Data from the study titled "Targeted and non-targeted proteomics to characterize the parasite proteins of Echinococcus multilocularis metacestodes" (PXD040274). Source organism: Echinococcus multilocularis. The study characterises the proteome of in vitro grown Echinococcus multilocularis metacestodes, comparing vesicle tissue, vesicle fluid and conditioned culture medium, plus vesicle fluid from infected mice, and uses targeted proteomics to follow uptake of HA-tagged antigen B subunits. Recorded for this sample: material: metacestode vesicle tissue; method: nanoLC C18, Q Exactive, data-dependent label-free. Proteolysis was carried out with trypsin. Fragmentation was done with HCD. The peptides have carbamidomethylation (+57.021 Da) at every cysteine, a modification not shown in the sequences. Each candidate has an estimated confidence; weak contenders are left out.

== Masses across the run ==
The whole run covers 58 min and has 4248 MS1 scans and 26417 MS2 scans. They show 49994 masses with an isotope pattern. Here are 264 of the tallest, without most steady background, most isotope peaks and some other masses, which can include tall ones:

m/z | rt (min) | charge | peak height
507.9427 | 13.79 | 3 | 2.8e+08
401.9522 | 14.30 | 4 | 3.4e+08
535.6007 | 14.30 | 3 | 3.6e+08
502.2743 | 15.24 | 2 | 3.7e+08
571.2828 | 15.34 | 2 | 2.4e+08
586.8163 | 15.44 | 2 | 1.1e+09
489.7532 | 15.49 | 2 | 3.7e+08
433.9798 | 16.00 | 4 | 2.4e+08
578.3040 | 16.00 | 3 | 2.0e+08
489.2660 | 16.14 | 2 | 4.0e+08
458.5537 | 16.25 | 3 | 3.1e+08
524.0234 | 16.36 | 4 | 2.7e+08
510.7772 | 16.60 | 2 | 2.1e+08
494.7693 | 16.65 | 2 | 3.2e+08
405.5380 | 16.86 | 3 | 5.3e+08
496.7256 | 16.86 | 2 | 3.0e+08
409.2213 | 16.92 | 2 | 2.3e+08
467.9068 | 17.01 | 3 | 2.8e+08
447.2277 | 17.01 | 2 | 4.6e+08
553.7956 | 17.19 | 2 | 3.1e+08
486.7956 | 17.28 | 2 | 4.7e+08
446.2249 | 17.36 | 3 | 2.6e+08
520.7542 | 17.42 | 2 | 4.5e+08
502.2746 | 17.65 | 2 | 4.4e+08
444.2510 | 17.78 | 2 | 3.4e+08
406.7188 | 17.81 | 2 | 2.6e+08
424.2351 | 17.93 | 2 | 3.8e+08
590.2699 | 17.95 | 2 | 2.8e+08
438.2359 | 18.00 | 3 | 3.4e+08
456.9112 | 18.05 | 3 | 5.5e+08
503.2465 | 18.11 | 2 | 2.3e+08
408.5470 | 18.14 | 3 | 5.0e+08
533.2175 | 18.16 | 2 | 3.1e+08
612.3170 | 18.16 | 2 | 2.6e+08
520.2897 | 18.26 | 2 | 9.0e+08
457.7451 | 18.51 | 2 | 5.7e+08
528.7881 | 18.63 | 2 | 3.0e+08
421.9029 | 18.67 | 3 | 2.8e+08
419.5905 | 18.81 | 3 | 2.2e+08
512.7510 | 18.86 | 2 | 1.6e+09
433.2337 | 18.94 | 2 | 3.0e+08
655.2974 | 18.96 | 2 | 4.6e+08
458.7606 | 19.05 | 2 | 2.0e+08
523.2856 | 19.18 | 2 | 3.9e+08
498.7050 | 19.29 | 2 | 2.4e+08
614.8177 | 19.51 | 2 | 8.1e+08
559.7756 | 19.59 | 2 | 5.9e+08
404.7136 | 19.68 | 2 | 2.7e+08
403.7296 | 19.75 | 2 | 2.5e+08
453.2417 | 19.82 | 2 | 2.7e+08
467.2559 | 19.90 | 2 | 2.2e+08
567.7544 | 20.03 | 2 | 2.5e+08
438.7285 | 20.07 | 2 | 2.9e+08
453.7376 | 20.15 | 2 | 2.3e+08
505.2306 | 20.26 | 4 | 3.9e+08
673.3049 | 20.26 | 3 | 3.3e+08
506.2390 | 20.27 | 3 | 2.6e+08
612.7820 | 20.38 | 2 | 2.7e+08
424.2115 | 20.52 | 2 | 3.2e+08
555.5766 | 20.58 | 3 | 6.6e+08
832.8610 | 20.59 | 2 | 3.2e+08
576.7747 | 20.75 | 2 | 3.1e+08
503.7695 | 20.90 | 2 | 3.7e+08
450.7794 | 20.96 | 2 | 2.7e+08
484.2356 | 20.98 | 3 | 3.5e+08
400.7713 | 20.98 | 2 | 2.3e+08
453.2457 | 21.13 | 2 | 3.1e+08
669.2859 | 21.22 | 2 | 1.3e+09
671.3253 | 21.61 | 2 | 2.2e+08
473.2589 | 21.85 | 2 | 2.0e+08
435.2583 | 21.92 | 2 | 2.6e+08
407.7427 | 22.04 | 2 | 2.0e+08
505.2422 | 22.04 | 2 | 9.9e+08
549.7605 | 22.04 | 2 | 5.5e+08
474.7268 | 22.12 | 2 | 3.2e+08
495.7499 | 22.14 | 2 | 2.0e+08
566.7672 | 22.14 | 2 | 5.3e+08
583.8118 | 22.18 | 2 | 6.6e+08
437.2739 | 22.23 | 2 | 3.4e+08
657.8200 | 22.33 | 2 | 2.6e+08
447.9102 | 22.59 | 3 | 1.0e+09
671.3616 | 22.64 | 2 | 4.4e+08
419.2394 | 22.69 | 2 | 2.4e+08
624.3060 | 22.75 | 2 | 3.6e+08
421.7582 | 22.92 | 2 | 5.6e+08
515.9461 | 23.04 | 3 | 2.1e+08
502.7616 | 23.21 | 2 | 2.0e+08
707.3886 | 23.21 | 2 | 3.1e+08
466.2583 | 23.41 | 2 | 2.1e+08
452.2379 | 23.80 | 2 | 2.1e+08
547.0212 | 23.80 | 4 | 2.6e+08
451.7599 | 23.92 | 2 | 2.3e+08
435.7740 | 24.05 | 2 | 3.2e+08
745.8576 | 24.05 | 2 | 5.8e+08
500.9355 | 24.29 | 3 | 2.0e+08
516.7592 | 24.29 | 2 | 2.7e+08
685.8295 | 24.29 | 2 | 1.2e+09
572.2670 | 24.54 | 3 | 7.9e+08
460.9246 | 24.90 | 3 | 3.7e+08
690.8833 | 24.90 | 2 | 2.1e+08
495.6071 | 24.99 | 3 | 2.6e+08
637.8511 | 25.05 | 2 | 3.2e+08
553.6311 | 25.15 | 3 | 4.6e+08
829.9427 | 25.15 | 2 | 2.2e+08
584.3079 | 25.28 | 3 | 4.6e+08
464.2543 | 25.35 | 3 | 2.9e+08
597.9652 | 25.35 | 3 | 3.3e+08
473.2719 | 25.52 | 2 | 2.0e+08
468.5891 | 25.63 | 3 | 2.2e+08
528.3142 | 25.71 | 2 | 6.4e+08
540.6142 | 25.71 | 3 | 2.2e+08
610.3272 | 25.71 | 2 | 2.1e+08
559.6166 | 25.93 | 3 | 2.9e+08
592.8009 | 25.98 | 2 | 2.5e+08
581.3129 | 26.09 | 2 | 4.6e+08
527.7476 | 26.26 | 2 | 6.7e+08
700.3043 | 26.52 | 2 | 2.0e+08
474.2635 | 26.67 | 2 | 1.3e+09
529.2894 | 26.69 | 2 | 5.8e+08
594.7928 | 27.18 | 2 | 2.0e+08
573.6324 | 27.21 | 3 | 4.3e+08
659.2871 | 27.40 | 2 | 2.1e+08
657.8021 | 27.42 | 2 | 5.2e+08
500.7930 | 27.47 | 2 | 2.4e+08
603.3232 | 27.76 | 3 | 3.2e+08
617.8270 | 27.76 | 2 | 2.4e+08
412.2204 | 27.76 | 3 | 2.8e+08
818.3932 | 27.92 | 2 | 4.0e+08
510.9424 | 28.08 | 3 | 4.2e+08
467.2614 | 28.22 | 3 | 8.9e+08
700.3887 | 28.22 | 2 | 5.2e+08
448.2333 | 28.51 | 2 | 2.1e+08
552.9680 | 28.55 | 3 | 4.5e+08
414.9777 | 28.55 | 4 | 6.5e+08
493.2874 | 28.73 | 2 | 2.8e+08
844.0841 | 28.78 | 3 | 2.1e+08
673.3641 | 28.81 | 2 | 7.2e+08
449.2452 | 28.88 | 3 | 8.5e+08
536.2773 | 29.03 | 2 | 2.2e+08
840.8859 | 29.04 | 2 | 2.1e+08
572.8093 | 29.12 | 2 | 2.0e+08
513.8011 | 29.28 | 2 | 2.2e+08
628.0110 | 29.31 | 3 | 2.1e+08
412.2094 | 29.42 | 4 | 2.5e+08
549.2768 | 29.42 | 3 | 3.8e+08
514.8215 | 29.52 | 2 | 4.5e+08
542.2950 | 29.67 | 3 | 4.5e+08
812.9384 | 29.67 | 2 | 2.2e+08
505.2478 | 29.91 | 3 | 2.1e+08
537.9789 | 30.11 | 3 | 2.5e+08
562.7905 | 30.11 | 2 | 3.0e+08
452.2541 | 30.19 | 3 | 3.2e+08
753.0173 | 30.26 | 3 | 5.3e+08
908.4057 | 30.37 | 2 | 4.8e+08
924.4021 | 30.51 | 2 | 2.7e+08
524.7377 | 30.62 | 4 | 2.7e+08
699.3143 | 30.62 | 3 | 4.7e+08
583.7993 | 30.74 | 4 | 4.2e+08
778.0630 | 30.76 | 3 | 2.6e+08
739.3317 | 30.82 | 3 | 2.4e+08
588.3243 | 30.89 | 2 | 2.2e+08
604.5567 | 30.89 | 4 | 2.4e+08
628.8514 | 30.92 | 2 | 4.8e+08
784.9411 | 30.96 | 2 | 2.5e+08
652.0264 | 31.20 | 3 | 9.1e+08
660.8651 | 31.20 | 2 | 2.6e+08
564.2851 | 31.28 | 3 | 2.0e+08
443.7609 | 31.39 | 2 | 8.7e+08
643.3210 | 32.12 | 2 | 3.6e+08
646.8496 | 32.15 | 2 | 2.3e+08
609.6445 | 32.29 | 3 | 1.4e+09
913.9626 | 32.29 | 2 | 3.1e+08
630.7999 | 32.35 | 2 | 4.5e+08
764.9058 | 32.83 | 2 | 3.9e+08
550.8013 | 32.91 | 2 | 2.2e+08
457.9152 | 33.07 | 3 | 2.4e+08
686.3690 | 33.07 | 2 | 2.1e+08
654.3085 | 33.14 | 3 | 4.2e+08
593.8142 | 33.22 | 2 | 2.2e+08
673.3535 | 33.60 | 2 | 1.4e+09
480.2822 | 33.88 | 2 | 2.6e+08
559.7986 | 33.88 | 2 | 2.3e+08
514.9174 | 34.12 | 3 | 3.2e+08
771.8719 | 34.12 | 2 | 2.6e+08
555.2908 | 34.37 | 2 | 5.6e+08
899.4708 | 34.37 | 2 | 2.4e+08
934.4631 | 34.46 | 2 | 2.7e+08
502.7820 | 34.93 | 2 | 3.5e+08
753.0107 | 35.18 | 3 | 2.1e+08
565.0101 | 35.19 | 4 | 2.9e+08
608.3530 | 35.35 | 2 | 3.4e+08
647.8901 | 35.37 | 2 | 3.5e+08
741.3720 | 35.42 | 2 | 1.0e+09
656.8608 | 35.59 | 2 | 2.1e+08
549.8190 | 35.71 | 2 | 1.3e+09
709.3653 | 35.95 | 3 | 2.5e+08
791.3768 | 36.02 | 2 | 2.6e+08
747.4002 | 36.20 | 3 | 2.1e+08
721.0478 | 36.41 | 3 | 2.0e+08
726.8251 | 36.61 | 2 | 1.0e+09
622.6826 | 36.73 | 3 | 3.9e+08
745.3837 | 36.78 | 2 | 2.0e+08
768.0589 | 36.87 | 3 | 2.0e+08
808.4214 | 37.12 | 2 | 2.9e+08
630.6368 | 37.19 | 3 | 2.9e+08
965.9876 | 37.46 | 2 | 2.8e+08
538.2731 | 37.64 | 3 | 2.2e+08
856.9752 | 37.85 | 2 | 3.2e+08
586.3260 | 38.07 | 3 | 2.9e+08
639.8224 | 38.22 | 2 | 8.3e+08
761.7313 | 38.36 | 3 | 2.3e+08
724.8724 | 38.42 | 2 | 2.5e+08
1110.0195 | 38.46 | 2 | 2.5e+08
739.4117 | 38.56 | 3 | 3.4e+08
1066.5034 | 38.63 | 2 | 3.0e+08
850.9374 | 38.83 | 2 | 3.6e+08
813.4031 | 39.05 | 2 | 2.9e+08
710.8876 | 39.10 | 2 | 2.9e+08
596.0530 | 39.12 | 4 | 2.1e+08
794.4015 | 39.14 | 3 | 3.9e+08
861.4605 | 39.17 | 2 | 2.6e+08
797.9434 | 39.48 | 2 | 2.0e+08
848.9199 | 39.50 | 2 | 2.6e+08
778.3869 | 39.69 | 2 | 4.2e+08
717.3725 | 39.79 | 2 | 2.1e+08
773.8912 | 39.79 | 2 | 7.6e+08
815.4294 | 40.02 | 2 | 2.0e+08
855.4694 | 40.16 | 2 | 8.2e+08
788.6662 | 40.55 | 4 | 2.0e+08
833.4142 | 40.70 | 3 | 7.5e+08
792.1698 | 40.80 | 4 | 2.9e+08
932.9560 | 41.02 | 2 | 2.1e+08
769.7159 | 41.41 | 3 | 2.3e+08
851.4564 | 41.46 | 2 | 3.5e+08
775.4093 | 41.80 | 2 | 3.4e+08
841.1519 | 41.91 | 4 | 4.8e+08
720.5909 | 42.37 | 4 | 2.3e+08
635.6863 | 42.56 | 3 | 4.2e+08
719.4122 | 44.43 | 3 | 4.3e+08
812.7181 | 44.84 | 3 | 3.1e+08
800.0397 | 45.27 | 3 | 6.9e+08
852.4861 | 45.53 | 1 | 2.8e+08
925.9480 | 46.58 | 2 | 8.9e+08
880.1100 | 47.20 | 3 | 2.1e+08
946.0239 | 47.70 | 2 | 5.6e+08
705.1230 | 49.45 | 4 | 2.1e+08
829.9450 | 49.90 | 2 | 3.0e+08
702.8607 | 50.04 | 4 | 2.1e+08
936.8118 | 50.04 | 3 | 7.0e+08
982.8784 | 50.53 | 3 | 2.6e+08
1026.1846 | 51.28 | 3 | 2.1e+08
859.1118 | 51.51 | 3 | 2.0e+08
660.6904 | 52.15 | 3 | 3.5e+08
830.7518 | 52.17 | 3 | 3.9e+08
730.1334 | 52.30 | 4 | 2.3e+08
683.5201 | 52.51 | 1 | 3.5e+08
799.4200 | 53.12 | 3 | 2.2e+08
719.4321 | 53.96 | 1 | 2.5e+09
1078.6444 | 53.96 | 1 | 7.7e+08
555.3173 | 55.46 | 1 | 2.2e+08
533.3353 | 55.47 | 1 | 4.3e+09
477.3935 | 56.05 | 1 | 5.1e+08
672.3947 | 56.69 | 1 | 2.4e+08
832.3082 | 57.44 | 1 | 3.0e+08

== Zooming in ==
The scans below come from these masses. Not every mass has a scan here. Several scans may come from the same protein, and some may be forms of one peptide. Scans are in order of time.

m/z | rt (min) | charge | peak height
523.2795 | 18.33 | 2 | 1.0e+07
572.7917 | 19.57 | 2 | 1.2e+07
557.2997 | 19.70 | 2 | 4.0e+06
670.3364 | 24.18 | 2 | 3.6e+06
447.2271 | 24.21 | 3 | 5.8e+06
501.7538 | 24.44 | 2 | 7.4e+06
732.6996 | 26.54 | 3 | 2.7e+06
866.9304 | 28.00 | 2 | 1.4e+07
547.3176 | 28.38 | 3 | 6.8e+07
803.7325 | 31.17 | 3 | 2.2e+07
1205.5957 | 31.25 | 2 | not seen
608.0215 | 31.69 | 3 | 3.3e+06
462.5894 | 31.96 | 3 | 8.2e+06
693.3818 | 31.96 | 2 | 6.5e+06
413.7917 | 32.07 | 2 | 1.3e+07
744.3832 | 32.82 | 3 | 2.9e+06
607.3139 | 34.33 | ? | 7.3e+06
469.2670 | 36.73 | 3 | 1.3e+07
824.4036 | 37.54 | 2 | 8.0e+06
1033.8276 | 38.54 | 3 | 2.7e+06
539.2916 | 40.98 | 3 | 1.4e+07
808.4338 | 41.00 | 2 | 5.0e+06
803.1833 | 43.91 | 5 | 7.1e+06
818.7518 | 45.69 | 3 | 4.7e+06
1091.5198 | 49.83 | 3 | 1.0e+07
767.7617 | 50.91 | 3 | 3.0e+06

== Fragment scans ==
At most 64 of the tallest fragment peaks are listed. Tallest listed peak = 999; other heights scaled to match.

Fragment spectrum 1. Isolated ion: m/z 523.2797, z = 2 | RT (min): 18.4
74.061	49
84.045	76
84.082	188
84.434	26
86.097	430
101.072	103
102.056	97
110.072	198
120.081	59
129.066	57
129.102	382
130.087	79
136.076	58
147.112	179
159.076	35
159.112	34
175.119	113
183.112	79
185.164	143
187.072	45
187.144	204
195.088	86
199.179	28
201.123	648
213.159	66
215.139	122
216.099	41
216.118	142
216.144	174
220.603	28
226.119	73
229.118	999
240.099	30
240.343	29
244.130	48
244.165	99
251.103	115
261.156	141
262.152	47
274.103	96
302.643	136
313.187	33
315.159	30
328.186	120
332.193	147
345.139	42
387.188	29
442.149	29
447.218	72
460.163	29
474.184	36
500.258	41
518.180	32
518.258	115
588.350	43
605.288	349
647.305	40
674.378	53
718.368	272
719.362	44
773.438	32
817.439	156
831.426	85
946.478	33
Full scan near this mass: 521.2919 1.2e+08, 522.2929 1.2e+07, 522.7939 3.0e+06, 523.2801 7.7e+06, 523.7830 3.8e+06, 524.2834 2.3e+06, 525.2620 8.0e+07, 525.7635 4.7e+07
Assigned peaks:
147.112  y1 +K
261.156  y2 +N
332.193  y3 +A
447.218  y4 +D
518.258  y5 +A
605.288  y6 +S
718.368  y7 +I
817.439  y8 +V
946.478  y9 +E
229.118  b2 +VE
328.186  b3 +V
129.102  y1-H2O
130.087  y1-NH3
244.130  y2-NH3
201.123  a2
159.076  internal SA
185.164  internal VI-CO
187.072  internal AD
213.159  internal VI
274.103  internal SAD
345.139  internal SADA
387.188  internal ISAD
84.045  E-H2O immonium
84.082  K-NH3 immonium
86.097  L/I immonium
102.056  E immonium
Interpretation: VEVISADANK
Conf.: confident
Other contenders: none
From: Biotin protein ligase (EmuJ_000518400, A0A077RG44)

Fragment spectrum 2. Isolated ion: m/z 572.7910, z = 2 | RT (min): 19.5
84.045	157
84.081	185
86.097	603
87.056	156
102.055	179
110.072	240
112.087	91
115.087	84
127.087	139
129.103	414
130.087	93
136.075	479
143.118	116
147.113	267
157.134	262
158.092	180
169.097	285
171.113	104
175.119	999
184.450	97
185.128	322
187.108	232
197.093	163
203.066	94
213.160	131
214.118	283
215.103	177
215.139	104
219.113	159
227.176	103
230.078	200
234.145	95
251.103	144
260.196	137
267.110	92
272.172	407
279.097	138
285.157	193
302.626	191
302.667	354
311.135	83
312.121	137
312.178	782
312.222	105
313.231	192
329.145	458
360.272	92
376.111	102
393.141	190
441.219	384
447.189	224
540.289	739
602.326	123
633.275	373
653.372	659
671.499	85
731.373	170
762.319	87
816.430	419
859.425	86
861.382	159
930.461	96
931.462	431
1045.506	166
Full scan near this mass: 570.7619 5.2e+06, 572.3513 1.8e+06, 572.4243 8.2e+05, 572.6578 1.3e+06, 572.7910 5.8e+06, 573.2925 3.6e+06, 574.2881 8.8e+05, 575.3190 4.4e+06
Assigned peaks:
175.119  y1 +R
312.178  y2 +H
441.219  y3 +E
540.289  y4 +V
653.372  y5 +L
816.430  y6 +Y
931.462  y7 +D
1045.506  y8 +N
214.118  b2 +VN
329.145  b3 +D
158.092  y1-NH3
197.093  b2-NH3
311.135  b3-H2O
312.121  b3-NH3
213.160  internal LV
230.078  internal ND
251.103  internal DY-CO
267.110  internal EH
279.097  internal DY
393.141  internal NDY
84.045  E-H2O immonium
86.097  L/I immonium
87.056  N immonium
102.055  E immonium
110.072  H immonium
112.087  R-NH3 immonium
136.075  Y immonium
Interpretation: VNDYLVEHR
Conf.: confident
Other contenders: none
From: Biotin protein ligase (EmuJ_000518400, A0A077RG44)

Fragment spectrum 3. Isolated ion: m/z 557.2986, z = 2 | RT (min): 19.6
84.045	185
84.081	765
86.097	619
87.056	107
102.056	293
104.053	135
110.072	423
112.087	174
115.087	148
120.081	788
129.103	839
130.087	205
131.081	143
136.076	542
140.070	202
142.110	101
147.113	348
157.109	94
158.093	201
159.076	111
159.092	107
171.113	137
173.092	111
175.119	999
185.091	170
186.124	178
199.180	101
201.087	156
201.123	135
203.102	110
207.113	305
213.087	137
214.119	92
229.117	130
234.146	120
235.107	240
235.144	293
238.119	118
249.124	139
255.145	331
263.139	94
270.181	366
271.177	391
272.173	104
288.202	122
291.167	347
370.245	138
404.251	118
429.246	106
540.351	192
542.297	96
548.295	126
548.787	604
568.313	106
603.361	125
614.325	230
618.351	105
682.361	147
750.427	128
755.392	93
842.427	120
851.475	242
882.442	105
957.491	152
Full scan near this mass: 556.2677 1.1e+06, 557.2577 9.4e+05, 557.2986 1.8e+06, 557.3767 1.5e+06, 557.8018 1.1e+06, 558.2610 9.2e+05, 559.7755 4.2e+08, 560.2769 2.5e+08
Assigned peaks:
175.119  y1 +R
272.173  y2 +P
957.491  y8
755.392  b6
842.427  b7 +S
157.109  y1-H2O
158.093  y1-NH3
255.145  y2-NH3
548.295  precursor-H2O 2+
548.787  precursor-NH3 2+
84.045  Q-NH3 immonium
86.097  L/I immonium
87.056  N immonium
112.087  R-NH3 immonium
159.092  W immonium
Interpretation: RGNQWLSPR
Conf.: confident
Other contenders: none
From: Biotin protein ligase (EmuJ_000518400, A0A077RG44)

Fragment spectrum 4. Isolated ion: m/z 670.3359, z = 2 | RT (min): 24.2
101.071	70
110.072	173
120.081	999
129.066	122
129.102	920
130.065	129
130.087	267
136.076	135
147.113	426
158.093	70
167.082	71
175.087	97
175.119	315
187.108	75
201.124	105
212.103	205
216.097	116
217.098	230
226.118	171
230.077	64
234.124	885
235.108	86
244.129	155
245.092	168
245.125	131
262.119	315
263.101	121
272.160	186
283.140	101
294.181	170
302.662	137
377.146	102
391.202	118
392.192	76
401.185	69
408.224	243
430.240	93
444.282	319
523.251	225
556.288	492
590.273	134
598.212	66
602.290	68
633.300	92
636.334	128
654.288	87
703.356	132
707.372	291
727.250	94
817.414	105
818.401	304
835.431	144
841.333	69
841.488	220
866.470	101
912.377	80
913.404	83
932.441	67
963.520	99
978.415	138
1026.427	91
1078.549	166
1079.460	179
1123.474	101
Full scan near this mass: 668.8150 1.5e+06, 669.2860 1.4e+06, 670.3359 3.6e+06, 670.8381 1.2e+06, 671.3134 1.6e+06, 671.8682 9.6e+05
Assigned peaks:
147.113  y1 +K
294.181  y2 +F
408.224  y3 +N
523.251  y4 +D
636.334  y5 +I
707.372  y6 +A
835.431  y7 +Q
963.520  y8 +K
1078.549  y9 +D
262.119  b2 +NF
377.146  b3 +D
633.300  b5 +KQ
817.414  b7 +AI
932.441  b8 +D
129.102  y1-H2O
130.087  y1-NH3
391.202  y3-NH3
818.401  y7-NH3
245.092  b2-NH3
234.124  a2
230.077  internal DN
235.108  internal FD-CO
244.129  internal DK
263.101  internal FD
101.071  Q immonium
120.081  F immonium
Interpretation: NFDKQAIDNFK
Conf.: confident
Other contenders: none
From: Biotin protein ligase (EmuJ_000518400, A0A077RG44)

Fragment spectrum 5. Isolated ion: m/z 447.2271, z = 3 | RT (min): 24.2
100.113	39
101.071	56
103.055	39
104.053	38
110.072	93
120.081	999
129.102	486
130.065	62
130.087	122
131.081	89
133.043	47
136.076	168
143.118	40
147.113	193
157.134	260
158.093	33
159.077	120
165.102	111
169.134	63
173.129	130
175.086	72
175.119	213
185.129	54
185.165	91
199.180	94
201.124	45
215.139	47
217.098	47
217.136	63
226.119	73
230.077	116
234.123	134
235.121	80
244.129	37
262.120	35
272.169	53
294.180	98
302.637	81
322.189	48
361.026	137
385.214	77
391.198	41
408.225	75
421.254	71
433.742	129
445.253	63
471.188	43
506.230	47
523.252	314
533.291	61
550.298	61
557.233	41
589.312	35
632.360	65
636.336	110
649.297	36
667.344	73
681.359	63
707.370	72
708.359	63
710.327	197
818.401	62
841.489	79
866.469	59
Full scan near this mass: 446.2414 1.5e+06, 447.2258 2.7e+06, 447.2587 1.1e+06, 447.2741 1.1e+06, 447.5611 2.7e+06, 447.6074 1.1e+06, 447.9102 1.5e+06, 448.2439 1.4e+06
Same neutral mass as scan 4, at another charge and at about the same time. Shared peaks include that scan's b2, y1, y2, y3, y4, y5 and y6.
Assigned peaks:
147.113  y1 +K
294.180  y2 +F
408.225  y3 +N
523.252  y4 +D
636.336  y5 +I
707.370  y6 +A
262.120  b2 +NF
129.102  y1-H2O
130.087  y1-NH3
391.198  y3-NH3
506.230  y4-NH3
818.401  y7-NH3
234.123  a2
101.071  Q immonium
120.081  F immonium
Interpretation: NFDKQAIDNFK
Conf.: confident
Other contenders: none
From: Biotin protein ligase (EmuJ_000518400, A0A077RG44)

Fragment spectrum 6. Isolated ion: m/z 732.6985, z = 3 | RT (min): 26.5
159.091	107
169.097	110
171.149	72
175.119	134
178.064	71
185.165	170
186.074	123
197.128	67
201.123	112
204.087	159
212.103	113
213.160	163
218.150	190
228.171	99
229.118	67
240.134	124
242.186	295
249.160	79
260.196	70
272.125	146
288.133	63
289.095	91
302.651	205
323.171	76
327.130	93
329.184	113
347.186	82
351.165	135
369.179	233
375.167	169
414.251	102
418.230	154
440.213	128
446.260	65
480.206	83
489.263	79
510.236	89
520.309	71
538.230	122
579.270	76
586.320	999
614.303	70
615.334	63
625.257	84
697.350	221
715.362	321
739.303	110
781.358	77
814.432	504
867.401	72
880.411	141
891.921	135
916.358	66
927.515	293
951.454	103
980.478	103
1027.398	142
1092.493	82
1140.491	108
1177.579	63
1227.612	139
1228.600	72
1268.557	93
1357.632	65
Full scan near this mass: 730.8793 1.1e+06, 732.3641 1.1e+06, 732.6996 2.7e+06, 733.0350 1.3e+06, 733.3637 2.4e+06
Assigned peaks:
218.150  y2 +AK
418.230  y4 +AE
489.263  y5 +A
586.320  y6 +P
715.362  y7 +E
814.432  y8 +V
927.515  y9 +L
242.186  b2 +LK
980.478  b9
1268.557  b11 +CQ
201.123  y2-NH3
329.184  y3-H2O
697.350  y7-H2O
781.358  y14-H2O 2+
169.097  internal PA
185.165  internal LV-CO
212.103  internal PGG
213.160  internal LV
229.118  internal VE
240.134  internal PAA
272.125  internal AAE
289.095  internal CQ
369.179  internal EPAA
375.167  internal PGGY
440.213  internal PAAEA
538.230  internal PGGYY
625.257  internal PGGYYS
Interpretation: LKPGGYYSNCQLVEPAAEAK selected as M+1
Conf.: probable
Other contenders: none
From: Retinol dehydrogenase 11 (EmuJ_000422100, A0A068Y493)

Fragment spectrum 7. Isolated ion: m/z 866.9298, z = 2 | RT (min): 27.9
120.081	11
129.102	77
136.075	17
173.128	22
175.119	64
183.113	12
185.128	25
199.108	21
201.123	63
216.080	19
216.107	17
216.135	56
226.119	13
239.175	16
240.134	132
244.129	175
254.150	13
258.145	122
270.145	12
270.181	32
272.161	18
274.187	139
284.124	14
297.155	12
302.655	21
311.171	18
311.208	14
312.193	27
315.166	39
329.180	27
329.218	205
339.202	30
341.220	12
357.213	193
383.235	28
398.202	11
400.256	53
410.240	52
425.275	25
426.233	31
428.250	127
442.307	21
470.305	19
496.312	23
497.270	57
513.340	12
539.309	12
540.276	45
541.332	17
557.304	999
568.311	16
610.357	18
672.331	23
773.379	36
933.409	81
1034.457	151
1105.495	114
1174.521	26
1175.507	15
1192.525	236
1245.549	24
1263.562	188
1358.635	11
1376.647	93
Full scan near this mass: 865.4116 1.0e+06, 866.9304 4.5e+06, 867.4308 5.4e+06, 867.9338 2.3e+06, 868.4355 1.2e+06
Assigned peaks:
175.119  y1 +R
274.187  y2 +V
557.304  y5 +PGE
672.331  y6 +D
773.379  y7 +T
933.409  y8 +C
1034.457  y9 +T
1105.495  y10 +A
1192.525  y11 +S
1263.562  y12 +A
1376.647  y13 +L
201.123  b2 +IS
258.145  b3 +G
357.213  b4 +V
541.332  b6 +LA
540.276  y5-NH3
1174.521  y11-H2O
1175.507  y11-NH3
1245.549  y12-H2O
1358.635  y13-H2O
183.113  b2-H2O
240.134  b3-H2O
339.202  b4-H2O
610.357  b7-H2O
173.128  a2
329.218  a4
513.340  a6
185.128  internal LA
226.119  internal SGV-H2O
244.129  internal SGV
254.150  internal LAS-H2O
270.181  internal GVL
272.161  internal LAS
284.124  internal PGE
341.220  internal GVLA
Interpretation: ISGVLASATCTDPGEVR
Conf.: confident
Other contenders: none
From: Biotin protein ligase (EmuJ_000518400, A0A077RG44)

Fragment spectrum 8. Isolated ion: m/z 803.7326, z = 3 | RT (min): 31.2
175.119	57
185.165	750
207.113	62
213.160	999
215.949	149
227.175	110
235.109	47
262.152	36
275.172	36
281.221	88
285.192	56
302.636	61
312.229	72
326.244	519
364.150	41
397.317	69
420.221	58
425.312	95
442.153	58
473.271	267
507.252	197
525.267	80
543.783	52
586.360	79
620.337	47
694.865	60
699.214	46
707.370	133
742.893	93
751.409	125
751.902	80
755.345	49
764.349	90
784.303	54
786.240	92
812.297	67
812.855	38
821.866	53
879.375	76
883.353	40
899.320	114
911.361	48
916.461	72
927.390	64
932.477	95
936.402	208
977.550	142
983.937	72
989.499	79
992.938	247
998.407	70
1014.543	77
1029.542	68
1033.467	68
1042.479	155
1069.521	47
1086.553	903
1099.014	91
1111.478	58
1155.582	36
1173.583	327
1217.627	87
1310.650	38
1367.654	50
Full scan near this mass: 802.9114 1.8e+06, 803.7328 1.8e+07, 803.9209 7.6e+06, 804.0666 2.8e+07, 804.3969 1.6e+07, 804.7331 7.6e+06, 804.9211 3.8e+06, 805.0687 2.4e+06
Assigned peaks:
175.119  y1 +R
262.152  y2 +S
420.221  y4 +SA
507.252  y5 +S
620.337  y6 +I
707.370  y7 +S
932.477  y9 +PQ
989.499  y10 +G
1086.553  y11 +P
543.783  y11 2+
1173.583  y12 +S
1310.650  y13 +H
1367.654  y14 +G
764.349  y15 2+ +C
821.866  y16 2+ +D
879.375  y17 2+ +D
936.402  y18 2+ +N
992.938  y19 2+ +L
1042.479  y20 2+ +V
1099.014  y21 2+ +L
213.160  b2 +VL
326.244  b3 +L
425.312  b4 +V
1069.521  y11-NH3
755.345  y15-H2O 2+
812.855  y16-H2O 2+
927.390  y18-H2O 2+
983.937  y19-H2O 2+
1033.467  y20-H2O 2+
185.165  a2
397.317  a4
227.175  internal LL
442.153  internal CGHS
Interpretation: VLLVLNDDCGHSPGPQSISSASR
Conf.: confident
Other contenders: none
From: Biotin protein ligase (EmuJ_000518400, A0A077RG44)

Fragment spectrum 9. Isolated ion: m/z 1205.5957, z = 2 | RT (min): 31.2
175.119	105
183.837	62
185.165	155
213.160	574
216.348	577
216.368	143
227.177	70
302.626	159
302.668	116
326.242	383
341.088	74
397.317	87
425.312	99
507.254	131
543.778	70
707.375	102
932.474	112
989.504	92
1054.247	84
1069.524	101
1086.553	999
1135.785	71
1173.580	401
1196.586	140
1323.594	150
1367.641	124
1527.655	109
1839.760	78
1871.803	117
Assigned peaks:
175.119  y1 +R
507.254  y5
707.375  y7 +SI
932.474  y9 +PQ
989.504  y10 +G
1086.553  y11 +P
543.778  y11 2+
1173.580  y12 +S
1367.641  y14 +GH
1871.803  y18
213.160  b2 +VL
326.242  b3 +L
425.312  b4 +V
1069.524  y11-NH3
185.165  a2
397.317  a4
1196.586  precursor-NH3 2+
227.177  internal LL
Interpretation: VLLVLNDDCGHSPGPQSISSASR selected as M+1
Conf.: confident
Other contenders: none
From: Biotin protein ligase (EmuJ_000518400, A0A077RG44)

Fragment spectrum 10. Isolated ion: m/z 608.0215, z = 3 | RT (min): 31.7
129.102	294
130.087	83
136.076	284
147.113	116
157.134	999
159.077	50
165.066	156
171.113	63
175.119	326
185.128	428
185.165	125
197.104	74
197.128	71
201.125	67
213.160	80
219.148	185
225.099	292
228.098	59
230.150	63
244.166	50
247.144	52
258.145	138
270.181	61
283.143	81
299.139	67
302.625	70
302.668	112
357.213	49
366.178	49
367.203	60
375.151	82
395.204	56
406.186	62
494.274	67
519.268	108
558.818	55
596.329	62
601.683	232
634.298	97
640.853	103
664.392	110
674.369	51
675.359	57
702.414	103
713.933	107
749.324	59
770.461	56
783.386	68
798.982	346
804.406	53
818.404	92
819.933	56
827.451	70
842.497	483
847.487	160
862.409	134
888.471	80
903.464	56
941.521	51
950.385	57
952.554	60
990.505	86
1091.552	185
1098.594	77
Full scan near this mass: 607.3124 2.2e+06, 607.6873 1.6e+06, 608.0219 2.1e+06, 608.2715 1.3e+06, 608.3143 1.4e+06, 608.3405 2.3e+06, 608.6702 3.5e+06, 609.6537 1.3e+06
Assigned peaks:
175.119  y1 +R
664.392  y13 2+
713.933  y14 2+ +V
798.982  y16 2+ +GL
842.497  y17 2+ +S
225.099  b2 +HS
395.204  b4 +GL
494.274  b5 +V
827.451  y8-NH3
1098.594  y11-NH3
197.104  a2
601.683  precursor-H2O 3+
258.145  internal SGL
270.181  internal GLV
357.213  internal SGLV
Interpretation: HSGLVLVSAIQTAGVGRR selected as M+1
Conf.: probable
Other contenders: none
From: Biotin protein ligase (EmuJ_000518400, A0A077RG44)

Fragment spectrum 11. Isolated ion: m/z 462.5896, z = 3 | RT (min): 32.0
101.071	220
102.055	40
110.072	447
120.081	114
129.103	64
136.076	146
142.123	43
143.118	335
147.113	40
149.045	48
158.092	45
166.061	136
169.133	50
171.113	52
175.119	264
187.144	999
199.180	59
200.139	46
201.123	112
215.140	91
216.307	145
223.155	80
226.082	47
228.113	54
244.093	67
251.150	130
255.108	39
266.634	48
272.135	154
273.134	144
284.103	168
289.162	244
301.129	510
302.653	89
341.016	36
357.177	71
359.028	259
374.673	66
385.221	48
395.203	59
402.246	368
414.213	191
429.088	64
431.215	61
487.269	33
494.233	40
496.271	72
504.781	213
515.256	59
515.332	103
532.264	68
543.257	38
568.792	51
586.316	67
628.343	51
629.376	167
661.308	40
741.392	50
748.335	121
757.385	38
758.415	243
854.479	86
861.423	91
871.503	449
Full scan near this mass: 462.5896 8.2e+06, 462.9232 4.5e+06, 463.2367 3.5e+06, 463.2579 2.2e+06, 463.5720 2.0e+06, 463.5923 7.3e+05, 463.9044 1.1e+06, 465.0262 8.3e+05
Assigned peaks:
175.119  y1 +R
289.162  y2 +N
402.246  y3 +I
515.332  y4 +L
629.376  y5 +N
758.415  y6 +E
871.503  y7 +L
504.781  y8 2+ +H
586.316  y9 2+ +Y
215.140  b2 +TL
515.256  b4 +YH
628.343  b5 +L
757.385  b6 +E
158.092  y1-NH3
272.135  y2-NH3
385.221  y3-NH3
741.392  y6-NH3
854.479  y7-NH3
496.271  y8-NH3 2+
187.144  a2
487.269  a4
223.155  internal HL-CO
226.082  internal EN-H2O
244.093  internal EN
251.150  internal HL
273.134  internal YH-CO
301.129  internal YH
357.177  internal LEN
414.213  internal LYH
494.233  internal HLEN
543.257  internal YHLE
102.055  E immonium
110.072  H immonium
136.076  Y immonium
Interpretation: TLYHLENLINR
Conf.: confident
Other contenders: none
From: Biotin protein ligase (EmuJ_000518400, A0A077RG44)

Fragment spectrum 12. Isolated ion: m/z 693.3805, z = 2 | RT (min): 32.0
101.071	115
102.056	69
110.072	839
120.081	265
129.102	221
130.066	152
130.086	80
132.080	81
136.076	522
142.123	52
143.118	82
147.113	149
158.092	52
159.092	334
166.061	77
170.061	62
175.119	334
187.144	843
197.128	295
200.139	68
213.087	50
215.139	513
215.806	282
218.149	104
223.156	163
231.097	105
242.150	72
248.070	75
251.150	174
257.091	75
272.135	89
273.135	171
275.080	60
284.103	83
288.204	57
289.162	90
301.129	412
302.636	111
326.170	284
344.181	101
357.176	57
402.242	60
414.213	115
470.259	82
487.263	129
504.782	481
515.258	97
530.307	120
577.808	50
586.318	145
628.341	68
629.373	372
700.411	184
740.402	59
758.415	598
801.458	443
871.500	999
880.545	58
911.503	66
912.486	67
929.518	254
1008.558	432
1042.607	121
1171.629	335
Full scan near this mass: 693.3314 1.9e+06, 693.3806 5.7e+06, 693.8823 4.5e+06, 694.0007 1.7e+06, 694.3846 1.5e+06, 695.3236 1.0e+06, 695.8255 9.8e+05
Same neutral mass as scan 11, in a different charge state and at about the same time. Recurring here: that scan's y1, y2, y3, y5, y6, y7, y8 2+ and y9 2+.
Assigned peaks:
175.119  y1 +R
289.162  y2 +N
402.242  y3 +I
629.373  y5 +NL
758.415  y6 +E
871.500  y7 +L
1008.558  y8 +H
504.782  y8 2+
1171.629  y9 +Y
586.318  y9 2+
215.139  b2 +TL
515.258  b4 +YH
628.341  b5 +L
158.092  y1-NH3
272.135  y2-NH3
740.402  y6-H2O
197.128  b2-H2O
187.144  a2
487.263  a4
223.156  internal HL-CO
251.150  internal HL
273.135  internal YH-CO
301.129  internal YH
357.176  internal LEN
414.213  internal LYH
470.259  internal LENL
102.056  E immonium
110.072  H immonium
136.076  Y immonium
Interpretation: TLYHLENLINR
Conf.: confident
Other contenders: none
From: Biotin protein ligase (EmuJ_000518400, A0A077RG44)

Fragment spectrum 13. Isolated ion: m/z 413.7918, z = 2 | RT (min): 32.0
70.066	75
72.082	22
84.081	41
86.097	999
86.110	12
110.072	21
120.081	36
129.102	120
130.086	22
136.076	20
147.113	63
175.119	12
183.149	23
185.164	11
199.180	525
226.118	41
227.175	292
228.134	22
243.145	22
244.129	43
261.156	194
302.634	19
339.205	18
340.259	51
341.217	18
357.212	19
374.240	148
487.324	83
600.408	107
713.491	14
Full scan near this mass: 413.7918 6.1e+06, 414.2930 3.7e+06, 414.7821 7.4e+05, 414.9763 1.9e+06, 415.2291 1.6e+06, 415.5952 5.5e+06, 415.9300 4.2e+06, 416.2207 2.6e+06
Assigned peaks:
147.113  y1 +K
261.156  y2 +N
374.240  y3 +L
487.324  y4 +I
600.408  y5 +I
713.491  y6 +L
227.175  b2 +LL
340.259  b3 +I
129.102  y1-H2O
130.086  y1-NH3
243.145  y2-H2O
244.129  y2-NH3
357.212  y3-NH3
199.180  a2
228.134  internal LN
341.217  internal ILN
84.081  K-NH3 immonium
86.097  L/I immonium
Interpretation: LLIILNK
Conf.: confident
Other contenders: none
From: Biotin protein ligase (EmuJ_000518400, A0A077RG44)

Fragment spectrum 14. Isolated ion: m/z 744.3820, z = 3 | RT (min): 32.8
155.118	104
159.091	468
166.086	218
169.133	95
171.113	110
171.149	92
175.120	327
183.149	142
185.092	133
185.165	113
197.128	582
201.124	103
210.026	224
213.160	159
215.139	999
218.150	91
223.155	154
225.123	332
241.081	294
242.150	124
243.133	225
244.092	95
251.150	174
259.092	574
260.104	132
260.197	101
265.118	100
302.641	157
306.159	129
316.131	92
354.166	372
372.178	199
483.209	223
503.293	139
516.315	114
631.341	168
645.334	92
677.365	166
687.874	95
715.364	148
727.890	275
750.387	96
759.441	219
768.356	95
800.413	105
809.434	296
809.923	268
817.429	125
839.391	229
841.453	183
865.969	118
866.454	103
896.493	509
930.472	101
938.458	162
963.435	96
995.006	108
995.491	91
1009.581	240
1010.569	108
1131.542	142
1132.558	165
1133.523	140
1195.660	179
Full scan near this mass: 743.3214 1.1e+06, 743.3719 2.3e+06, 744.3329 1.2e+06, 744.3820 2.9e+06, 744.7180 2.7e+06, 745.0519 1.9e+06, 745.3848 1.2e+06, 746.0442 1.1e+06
Assigned peaks:
260.197  y2 +LK
516.315  y4 +QQ
631.341  y5 +D
759.441  y6 +K
896.493  y7 +H
1009.581  y8 +I
1195.660  y9 +W
677.365  y11 2+ +SA
727.890  y12 2+ +T
809.434  y13 2+ +Y
865.969  y14 2+ +L
995.006  y16 2+ +EE
243.133  b2 +EI
372.178  b3 +E
800.413  y13-H2O 2+
225.123  b2-H2O
354.166  b3-H2O
483.209  b4-H2O
215.139  a2
223.155  internal IH-CO
241.081  internal EE-H2O
242.150  internal QL
244.092  internal DQ
251.150  internal IH
259.092  internal EE
265.118  internal YT
159.091  W immonium
Interpretation: EIEELYTSAWIHKDQQLK
Conf.: confident
Other contenders: none
From: Biotin protein ligase (EmuJ_000518400, A0A077RG44)

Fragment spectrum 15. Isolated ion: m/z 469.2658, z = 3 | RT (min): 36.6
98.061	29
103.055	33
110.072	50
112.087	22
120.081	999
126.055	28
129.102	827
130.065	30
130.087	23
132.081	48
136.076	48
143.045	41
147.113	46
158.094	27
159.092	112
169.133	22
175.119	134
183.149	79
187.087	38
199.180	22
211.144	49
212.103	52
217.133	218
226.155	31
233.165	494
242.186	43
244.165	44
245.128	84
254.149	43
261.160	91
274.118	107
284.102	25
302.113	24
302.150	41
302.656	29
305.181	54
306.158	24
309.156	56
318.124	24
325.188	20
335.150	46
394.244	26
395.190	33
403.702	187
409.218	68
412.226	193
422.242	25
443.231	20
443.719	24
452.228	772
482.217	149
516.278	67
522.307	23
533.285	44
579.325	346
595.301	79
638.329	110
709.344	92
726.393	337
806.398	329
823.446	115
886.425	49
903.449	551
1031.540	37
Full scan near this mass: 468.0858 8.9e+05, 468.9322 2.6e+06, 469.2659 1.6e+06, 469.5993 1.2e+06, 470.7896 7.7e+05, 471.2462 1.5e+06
Assigned peaks:
175.119  y1 +R
335.150  y2 +C
482.217  y3 +F
595.301  y4 +I
709.344  y5 +N
806.398  y6 +P
403.702  y6 2+
903.449  y7 +P
452.228  y7 2+
1031.540  y8 +K
516.278  y8 2+
261.160  b2 +LF
158.094  y1-NH3
318.124  y2-NH3
395.190  y6-NH3 2+
886.425  y7-NH3
443.719  y7-NH3 2+
233.165  a2
212.103  internal PN
226.155  internal KP
242.186  internal IK
309.156  internal PPN
325.188  internal PNI
422.242  internal PPNI
112.087  R-NH3 immonium
120.081  F immonium
Interpretation: LFIKPPNIFCR selected as M+1
Conf.: confident
Other contenders: none
From: Biotin protein ligase (EmuJ_000518400, A0A077RG44)

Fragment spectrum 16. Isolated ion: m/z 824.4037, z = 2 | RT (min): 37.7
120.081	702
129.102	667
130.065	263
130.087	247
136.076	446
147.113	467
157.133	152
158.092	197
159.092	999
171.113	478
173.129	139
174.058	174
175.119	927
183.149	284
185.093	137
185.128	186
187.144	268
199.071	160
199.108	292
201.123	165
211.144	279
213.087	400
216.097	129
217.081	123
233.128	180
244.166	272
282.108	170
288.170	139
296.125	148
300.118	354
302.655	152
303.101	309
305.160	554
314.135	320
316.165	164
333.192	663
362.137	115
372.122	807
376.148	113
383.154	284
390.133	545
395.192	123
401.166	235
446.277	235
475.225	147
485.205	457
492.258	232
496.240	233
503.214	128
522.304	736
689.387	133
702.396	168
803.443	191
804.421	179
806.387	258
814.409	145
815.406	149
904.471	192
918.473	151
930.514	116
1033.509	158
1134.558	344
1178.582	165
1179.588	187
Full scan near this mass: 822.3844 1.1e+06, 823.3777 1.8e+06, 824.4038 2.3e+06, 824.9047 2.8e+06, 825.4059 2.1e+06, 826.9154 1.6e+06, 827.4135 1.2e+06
Assigned peaks:
147.113  y1 +K
333.192  y2 +W
446.277  y3 +I
904.471  y7
1033.509  y8 +E
1134.558  y9 +T
199.108  b2 +TP
314.135  b3 +D
401.166  b4 +S
129.102  y1-H2O
130.087  y1-NH3
316.165  y2-NH3
296.125  b3-H2O
383.154  b4-H2O
496.240  b5-H2O
171.113  a2
815.406  precursor-H2O 2+
282.108  internal PDS-H2O
300.118  internal PDS
159.092  W immonium
Interpretation: TPDSLTETNGWIWK
Conf.: confident
Other contenders: none
From: Biotin protein ligase (EmuJ_000518400, A0A077RG44)

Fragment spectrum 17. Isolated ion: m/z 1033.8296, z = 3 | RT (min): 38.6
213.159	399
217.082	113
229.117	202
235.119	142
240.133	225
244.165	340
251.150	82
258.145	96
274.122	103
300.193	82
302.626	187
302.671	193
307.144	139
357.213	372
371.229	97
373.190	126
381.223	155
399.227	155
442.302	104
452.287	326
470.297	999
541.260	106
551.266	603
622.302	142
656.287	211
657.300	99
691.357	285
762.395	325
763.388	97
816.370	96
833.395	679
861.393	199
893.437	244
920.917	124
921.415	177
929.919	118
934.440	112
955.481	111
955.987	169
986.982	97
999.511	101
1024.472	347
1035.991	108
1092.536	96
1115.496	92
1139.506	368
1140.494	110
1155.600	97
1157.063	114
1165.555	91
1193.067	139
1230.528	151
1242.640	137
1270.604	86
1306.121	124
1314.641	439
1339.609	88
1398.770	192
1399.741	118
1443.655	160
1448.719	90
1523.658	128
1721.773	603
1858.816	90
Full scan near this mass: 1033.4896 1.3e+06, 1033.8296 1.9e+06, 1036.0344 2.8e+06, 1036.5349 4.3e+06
Assigned peaks:
691.357  y6
762.395  y7 +A
893.437  y8 +M
1024.472  y9 +M
1139.506  y10 +D
1339.609  y12 +SI
1721.773  y16
861.393  y16 2+
1858.816  y17 +H
929.919  y17 2+
1035.991  y19 2+ +VL
1092.536  y20 2+ +I
1157.063  y21 2+ +E
1443.655  y26 2+
213.159  b2 +VL
300.193  b3 +S
373.190  y7-NH3 2+
920.917  y17-H2O 2+
921.415  y17-NH3 2+
Interpretation: VLSENNEEIVLHPNGNSIDMMAGCVISR selected as M+1
Conf.: probable
Other contenders: none
From: Biotin protein ligase (EmuJ_000518400, A0A077RG44)

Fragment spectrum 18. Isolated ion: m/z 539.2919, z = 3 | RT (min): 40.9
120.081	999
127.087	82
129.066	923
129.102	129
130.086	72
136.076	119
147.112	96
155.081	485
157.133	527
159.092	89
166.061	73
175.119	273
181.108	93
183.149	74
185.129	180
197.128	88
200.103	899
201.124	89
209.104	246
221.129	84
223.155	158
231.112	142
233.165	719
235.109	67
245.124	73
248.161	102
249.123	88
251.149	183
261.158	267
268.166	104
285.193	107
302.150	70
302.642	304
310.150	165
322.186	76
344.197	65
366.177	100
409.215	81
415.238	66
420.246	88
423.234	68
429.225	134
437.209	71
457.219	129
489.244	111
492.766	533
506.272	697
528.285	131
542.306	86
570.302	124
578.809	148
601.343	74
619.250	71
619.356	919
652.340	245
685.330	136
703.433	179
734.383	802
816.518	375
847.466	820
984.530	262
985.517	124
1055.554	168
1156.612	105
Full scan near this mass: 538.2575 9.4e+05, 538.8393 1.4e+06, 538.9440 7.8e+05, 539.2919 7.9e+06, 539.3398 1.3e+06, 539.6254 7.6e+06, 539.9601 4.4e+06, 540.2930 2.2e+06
Assigned peaks:
175.119  y1 +R
409.215  y3 +FS
506.272  y4 +P
619.356  y5 +L
734.383  y6 +D
847.466  y7 +L
984.530  y8 +H
492.766  y8 2+
1055.554  y9 +A
528.285  y9 2+
1156.612  y10 +T
578.809  y10 2+
652.340  y11 2+ +F
129.066  b2 +GA
200.103  b3 +A
245.124  y2-NH3
489.244  y4-NH3
601.343  y5-H2O
157.133  internal AL-CO
181.108  internal AH-CO
185.129  internal AL
209.104  internal AH
221.129  internal FT-CO
223.155  internal HL-CO
231.112  internal FT-H2O
233.165  internal LF-CO
235.109  internal FS
249.123  internal FT
251.149  internal HL
261.158  internal LF
310.150  internal TAH
322.186  internal AHL
366.177  internal HLD
423.234  internal TAHL
457.219  internal FTAH
120.081  F immonium
Interpretation: GAALFTAHLDLPFSR
Conf.: confident
Other contenders: none
From: Biotin protein ligase (EmuJ_000518400, A0A077RG44)

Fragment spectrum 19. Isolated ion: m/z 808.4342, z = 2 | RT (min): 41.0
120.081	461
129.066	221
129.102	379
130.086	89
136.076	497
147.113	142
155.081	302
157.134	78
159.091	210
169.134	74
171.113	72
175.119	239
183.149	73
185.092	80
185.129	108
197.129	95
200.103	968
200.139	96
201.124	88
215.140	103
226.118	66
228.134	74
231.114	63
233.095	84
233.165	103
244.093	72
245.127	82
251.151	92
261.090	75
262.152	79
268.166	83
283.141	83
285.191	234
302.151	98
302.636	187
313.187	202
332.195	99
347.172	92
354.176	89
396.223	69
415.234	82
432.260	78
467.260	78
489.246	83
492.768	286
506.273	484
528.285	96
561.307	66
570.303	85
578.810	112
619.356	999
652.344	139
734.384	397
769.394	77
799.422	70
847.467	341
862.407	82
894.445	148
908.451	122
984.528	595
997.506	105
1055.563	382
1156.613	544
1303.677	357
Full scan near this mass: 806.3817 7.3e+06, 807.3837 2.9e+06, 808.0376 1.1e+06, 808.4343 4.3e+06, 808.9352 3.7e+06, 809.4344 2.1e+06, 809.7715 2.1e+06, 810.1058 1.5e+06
The same neutral mass as scan 18, in a different charge state and at about the same time. Shared peaks include that scan's y7, y8, y8 2+, y9, y9 2+, y10, y10 2+ and y11 2+.
Assigned peaks:
175.119  y1 +R
262.152  y2 +S
506.273  y4 +PF
619.356  y5 +L
734.384  y6 +D
847.467  y7 +L
984.528  y8 +H
492.768  y8 2+
1055.563  y9 +A
528.285  y9 2+
1156.613  y10 +T
578.810  y10 2+
1303.677  y11 +F
652.344  y11 2+
129.066  b2 +GA
200.103  b3 +A
313.187  b4 +L
561.307  b6 +FT
769.394  b8 +AH
997.506  b10 +LD
245.127  y2-NH3
489.246  y4-NH3
415.234  y7-H2O 2+
285.191  a4
799.422  precursor-H2O 2+
157.134  internal AL-CO
185.129  internal AL
251.151  internal HL
332.195  internal ALF
120.081  F immonium
Interpretation: GAALFTAHLDLPFSR
Conf.: confident
Other contenders: none
From: Biotin protein ligase (EmuJ_000518400, A0A077RG44)

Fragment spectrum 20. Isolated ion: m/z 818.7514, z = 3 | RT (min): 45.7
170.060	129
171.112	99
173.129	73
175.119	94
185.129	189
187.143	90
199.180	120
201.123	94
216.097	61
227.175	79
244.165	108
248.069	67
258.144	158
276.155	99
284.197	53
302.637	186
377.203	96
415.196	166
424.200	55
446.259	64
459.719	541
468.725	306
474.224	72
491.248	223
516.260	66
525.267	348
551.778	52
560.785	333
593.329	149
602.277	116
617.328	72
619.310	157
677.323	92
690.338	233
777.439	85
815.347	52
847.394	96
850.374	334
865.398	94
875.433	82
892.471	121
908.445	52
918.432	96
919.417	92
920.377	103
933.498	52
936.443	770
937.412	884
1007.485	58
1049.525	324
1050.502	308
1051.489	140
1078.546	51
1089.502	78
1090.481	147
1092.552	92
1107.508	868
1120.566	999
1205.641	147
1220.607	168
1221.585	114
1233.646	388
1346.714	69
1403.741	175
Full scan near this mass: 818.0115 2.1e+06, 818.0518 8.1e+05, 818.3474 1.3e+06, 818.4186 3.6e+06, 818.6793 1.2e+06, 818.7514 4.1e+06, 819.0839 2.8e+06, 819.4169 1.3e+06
Assigned peaks:
276.155  y2 +EK
377.203  y3 +T
491.248  y4 +N
619.310  y5 +Q
690.338  y6 +A
850.374  y7 +C
937.412  y8 +S
1050.502  y9 +I
1107.508  y10 +G
1220.607  y11 +L
677.323  b5
865.398  b7 +TS
936.443  b8 +A
468.725  b8 2+
1049.525  b9 +L
525.267  b9 2+
1120.566  b10 +A
560.785  b10 2+
1233.646  b11 +L
617.328  b11 2+
1346.714  b12 +L
1403.741  b13 +G
258.144  y2-H2O
474.224  y4-NH3
602.277  y5-NH3
920.377  y8-NH3
1089.502  y10-H2O
1090.481  y10-NH3
847.394  b7-H2O
424.200  b7-H2O 2+
918.432  b8-H2O
919.417  b8-NH3
459.719  b8-H2O 2+
516.260  b9-H2O 2+
551.778  b10-H2O 2+
908.445  a8
171.112  internal LG
173.129  internal IS-CO
185.129  internal AL
199.180  internal LL-CO
201.123  internal IS
216.097  internal NT
227.175  internal LL
248.069  internal SC
284.197  internal LLG
415.196  internal AQNT
Interpretation: DRYEITSALALLGISCAQNTEK selected as M+1
Conf.: confident
Other contenders: none
From: Biotin protein ligase (EmuJ_000518400, A0A077RG44)

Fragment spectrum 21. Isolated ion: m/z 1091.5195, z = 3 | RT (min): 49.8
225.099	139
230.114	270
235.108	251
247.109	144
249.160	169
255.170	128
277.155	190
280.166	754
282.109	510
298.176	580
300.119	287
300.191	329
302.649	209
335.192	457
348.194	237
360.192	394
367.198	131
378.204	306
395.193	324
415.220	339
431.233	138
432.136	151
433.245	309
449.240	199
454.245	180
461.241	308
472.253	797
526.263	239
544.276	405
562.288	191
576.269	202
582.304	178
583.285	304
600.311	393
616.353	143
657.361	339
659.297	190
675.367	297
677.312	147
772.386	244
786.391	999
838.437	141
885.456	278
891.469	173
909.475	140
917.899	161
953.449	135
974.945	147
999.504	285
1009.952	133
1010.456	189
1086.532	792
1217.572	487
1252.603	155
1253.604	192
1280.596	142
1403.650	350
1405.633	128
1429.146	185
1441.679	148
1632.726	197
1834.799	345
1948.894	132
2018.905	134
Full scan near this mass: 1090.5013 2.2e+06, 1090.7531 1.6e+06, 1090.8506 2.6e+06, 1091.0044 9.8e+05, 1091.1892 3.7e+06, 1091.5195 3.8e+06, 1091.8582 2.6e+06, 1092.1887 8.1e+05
Assigned peaks:
335.192  y3 +STK
472.253  y4 +H
600.311  y5 +Q
786.391  y6 +W
885.456  y7 +V
999.504  y8 +N
1086.532  y9 +S
1217.572  y10 +M
1403.650  y11 +W
1632.726  y13 +ND
1834.799  y15 +SD
917.899  y15 2+
2018.905  y17 +AL
1009.952  y17 2+
300.191  b3 +SIV
415.220  b4 +D
454.245  y4-H2O
582.304  y5-H2O
583.285  y5-NH3
225.099  internal HS
235.108  internal YA
249.160  internal LY-CO
277.155  internal LY
280.166  internal PSL-H2O
282.109  internal DPS-H2O
298.176  internal PSL
300.119  internal DPS
348.194  internal LYA
360.192  internal LYT-H2O
378.204  internal LYT
432.136  internal SDND
449.240  internal TLYA
461.241  internal PSLY
562.288  internal PSLYT
1010.456  y17 2+ isotope
Interpretation: SIVDPSLYTLYALSDNDWMSNVWQHSTK selected as M+2
Conf.: confident
Other contenders: none
From: Biotin protein ligase (EmuJ_000518400, A0A077RG44)

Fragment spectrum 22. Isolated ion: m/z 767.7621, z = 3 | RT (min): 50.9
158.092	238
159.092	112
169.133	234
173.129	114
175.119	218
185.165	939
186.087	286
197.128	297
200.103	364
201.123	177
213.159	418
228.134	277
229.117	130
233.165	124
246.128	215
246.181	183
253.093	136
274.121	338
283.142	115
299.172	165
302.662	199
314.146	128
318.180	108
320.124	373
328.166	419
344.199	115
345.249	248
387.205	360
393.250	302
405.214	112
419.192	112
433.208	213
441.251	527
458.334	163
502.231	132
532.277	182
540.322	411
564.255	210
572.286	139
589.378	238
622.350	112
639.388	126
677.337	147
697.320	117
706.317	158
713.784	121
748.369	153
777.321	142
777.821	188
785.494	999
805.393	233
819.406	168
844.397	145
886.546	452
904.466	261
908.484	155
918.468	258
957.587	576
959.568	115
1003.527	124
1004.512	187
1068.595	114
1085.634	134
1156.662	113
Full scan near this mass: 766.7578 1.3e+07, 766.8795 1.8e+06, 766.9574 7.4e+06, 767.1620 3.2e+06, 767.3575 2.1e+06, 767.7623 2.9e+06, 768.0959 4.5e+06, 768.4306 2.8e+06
Assigned peaks:
246.181  y2 +VK
345.249  y3 +V
173.129  y3 2+
458.334  y4 +I
589.378  y5 +M
785.494  y7 +PV
393.250  y7 2+
886.546  y8 +T
957.587  y9 +A
1085.634  y10 +Q
1156.662  y11 +A
213.159  b2 +VL
532.277  b5 +DGF
805.393  b7 +LC
918.468  b8 +L
1068.595  y10-NH3
185.165  a2
299.172  internal LNA
314.146  internal NAQ
318.180  internal GFL
320.124  internal DGF
344.199  internal VMI
387.205  internal LCL
433.208  internal LDGF
441.251  internal PVMI
540.322  internal PVMIV
639.388  internal PVMIVV
Interpretation: VLDGFLCLLNAQATPVMIVVK
Conf.: confident
Other contenders: none
From: Biotin protein ligase (EmuJ_000518400, A0A077RG44)

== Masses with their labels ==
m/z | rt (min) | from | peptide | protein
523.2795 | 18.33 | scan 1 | VEVISADANK | Biotin protein ligase (A0A077RG44)
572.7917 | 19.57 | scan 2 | VNDYLVEHR | Biotin protein ligase (A0A077RG44)
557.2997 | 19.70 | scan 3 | RGNQWLSPR | Biotin protein ligase (A0A077RG44)
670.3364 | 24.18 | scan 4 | NFDKQAIDNFK | Biotin protein ligase (A0A077RG44)
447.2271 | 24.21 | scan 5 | NFDKQAIDNFK | Biotin protein ligase (A0A077RG44)
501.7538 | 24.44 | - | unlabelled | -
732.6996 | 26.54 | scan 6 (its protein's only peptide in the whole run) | LKPGGYYSNCQLVEPAAEAK selected as M+1 | Retinol dehydrogenase 11 (A0A068Y493) (rests on one peptide)
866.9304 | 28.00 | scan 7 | ISGVLASATCTDPGEVR | Biotin protein ligase (A0A077RG44)
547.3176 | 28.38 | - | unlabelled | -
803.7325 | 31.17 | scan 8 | VLLVLNDDCGHSPGPQSISSASR | Biotin protein ligase (A0A077RG44)
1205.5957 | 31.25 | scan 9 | VLLVLNDDCGHSPGPQSISSASR selected as M+1 | Biotin protein ligase (A0A077RG44)
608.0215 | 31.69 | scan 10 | HSGLVLVSAIQTAGVGRR selected as M+1 | Biotin protein ligase (A0A077RG44)
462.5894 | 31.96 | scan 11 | TLYHLENLINR | Biotin protein ligase (A0A077RG44)
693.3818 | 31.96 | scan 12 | TLYHLENLINR | Biotin protein ligase (A0A077RG44)
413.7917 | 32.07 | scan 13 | LLIILNK | Biotin protein ligase (A0A077RG44)
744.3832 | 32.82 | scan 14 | EIEELYTSAWIHKDQQLK | Biotin protein ligase (A0A077RG44)
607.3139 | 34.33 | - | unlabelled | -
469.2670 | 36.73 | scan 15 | LFIKPPNIFCR selected as M+1 | Biotin protein ligase (A0A077RG44)
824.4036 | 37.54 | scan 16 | TPDSLTETNGWIWK | Biotin protein ligase (A0A077RG44)
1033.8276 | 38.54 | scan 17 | VLSENNEEIVLHPNGNSIDMMAGCVISR selected as M+1 | Biotin protein ligase (A0A077RG44)
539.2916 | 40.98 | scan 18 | GAALFTAHLDLPFSR | Biotin protein ligase (A0A077RG44)
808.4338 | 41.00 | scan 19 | GAALFTAHLDLPFSR | Biotin protein ligase (A0A077RG44)
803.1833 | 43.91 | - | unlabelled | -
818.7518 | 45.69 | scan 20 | DRYEITSALALLGISCAQNTEK selected as M+1 | Biotin protein ligase (A0A077RG44)
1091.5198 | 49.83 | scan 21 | SIVDPSLYTLYALSDNDWMSNVWQHSTK selected as M+2 | Biotin protein ligase (A0A077RG44)
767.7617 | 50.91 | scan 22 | VLDGFLCLLNAQATPVMIVVK | Biotin protein ligase (A0A077RG44)

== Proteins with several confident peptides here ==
- Scans 1, 2, 3, 4, 5, 7, 8, 9, 10, 11, 12, 13, 14, 15, 16, 17, 18, 19, 20, 21 and 22: 17 peptides of Biotin protein ligase (EmuJ_000518400, A0A077RG44). These scans cover residues 33-89, 102-110, 113-170, 172-193, 231-240, 285-325, 389-405, 448-458, 466-483 and 506-533 of its 536 residues.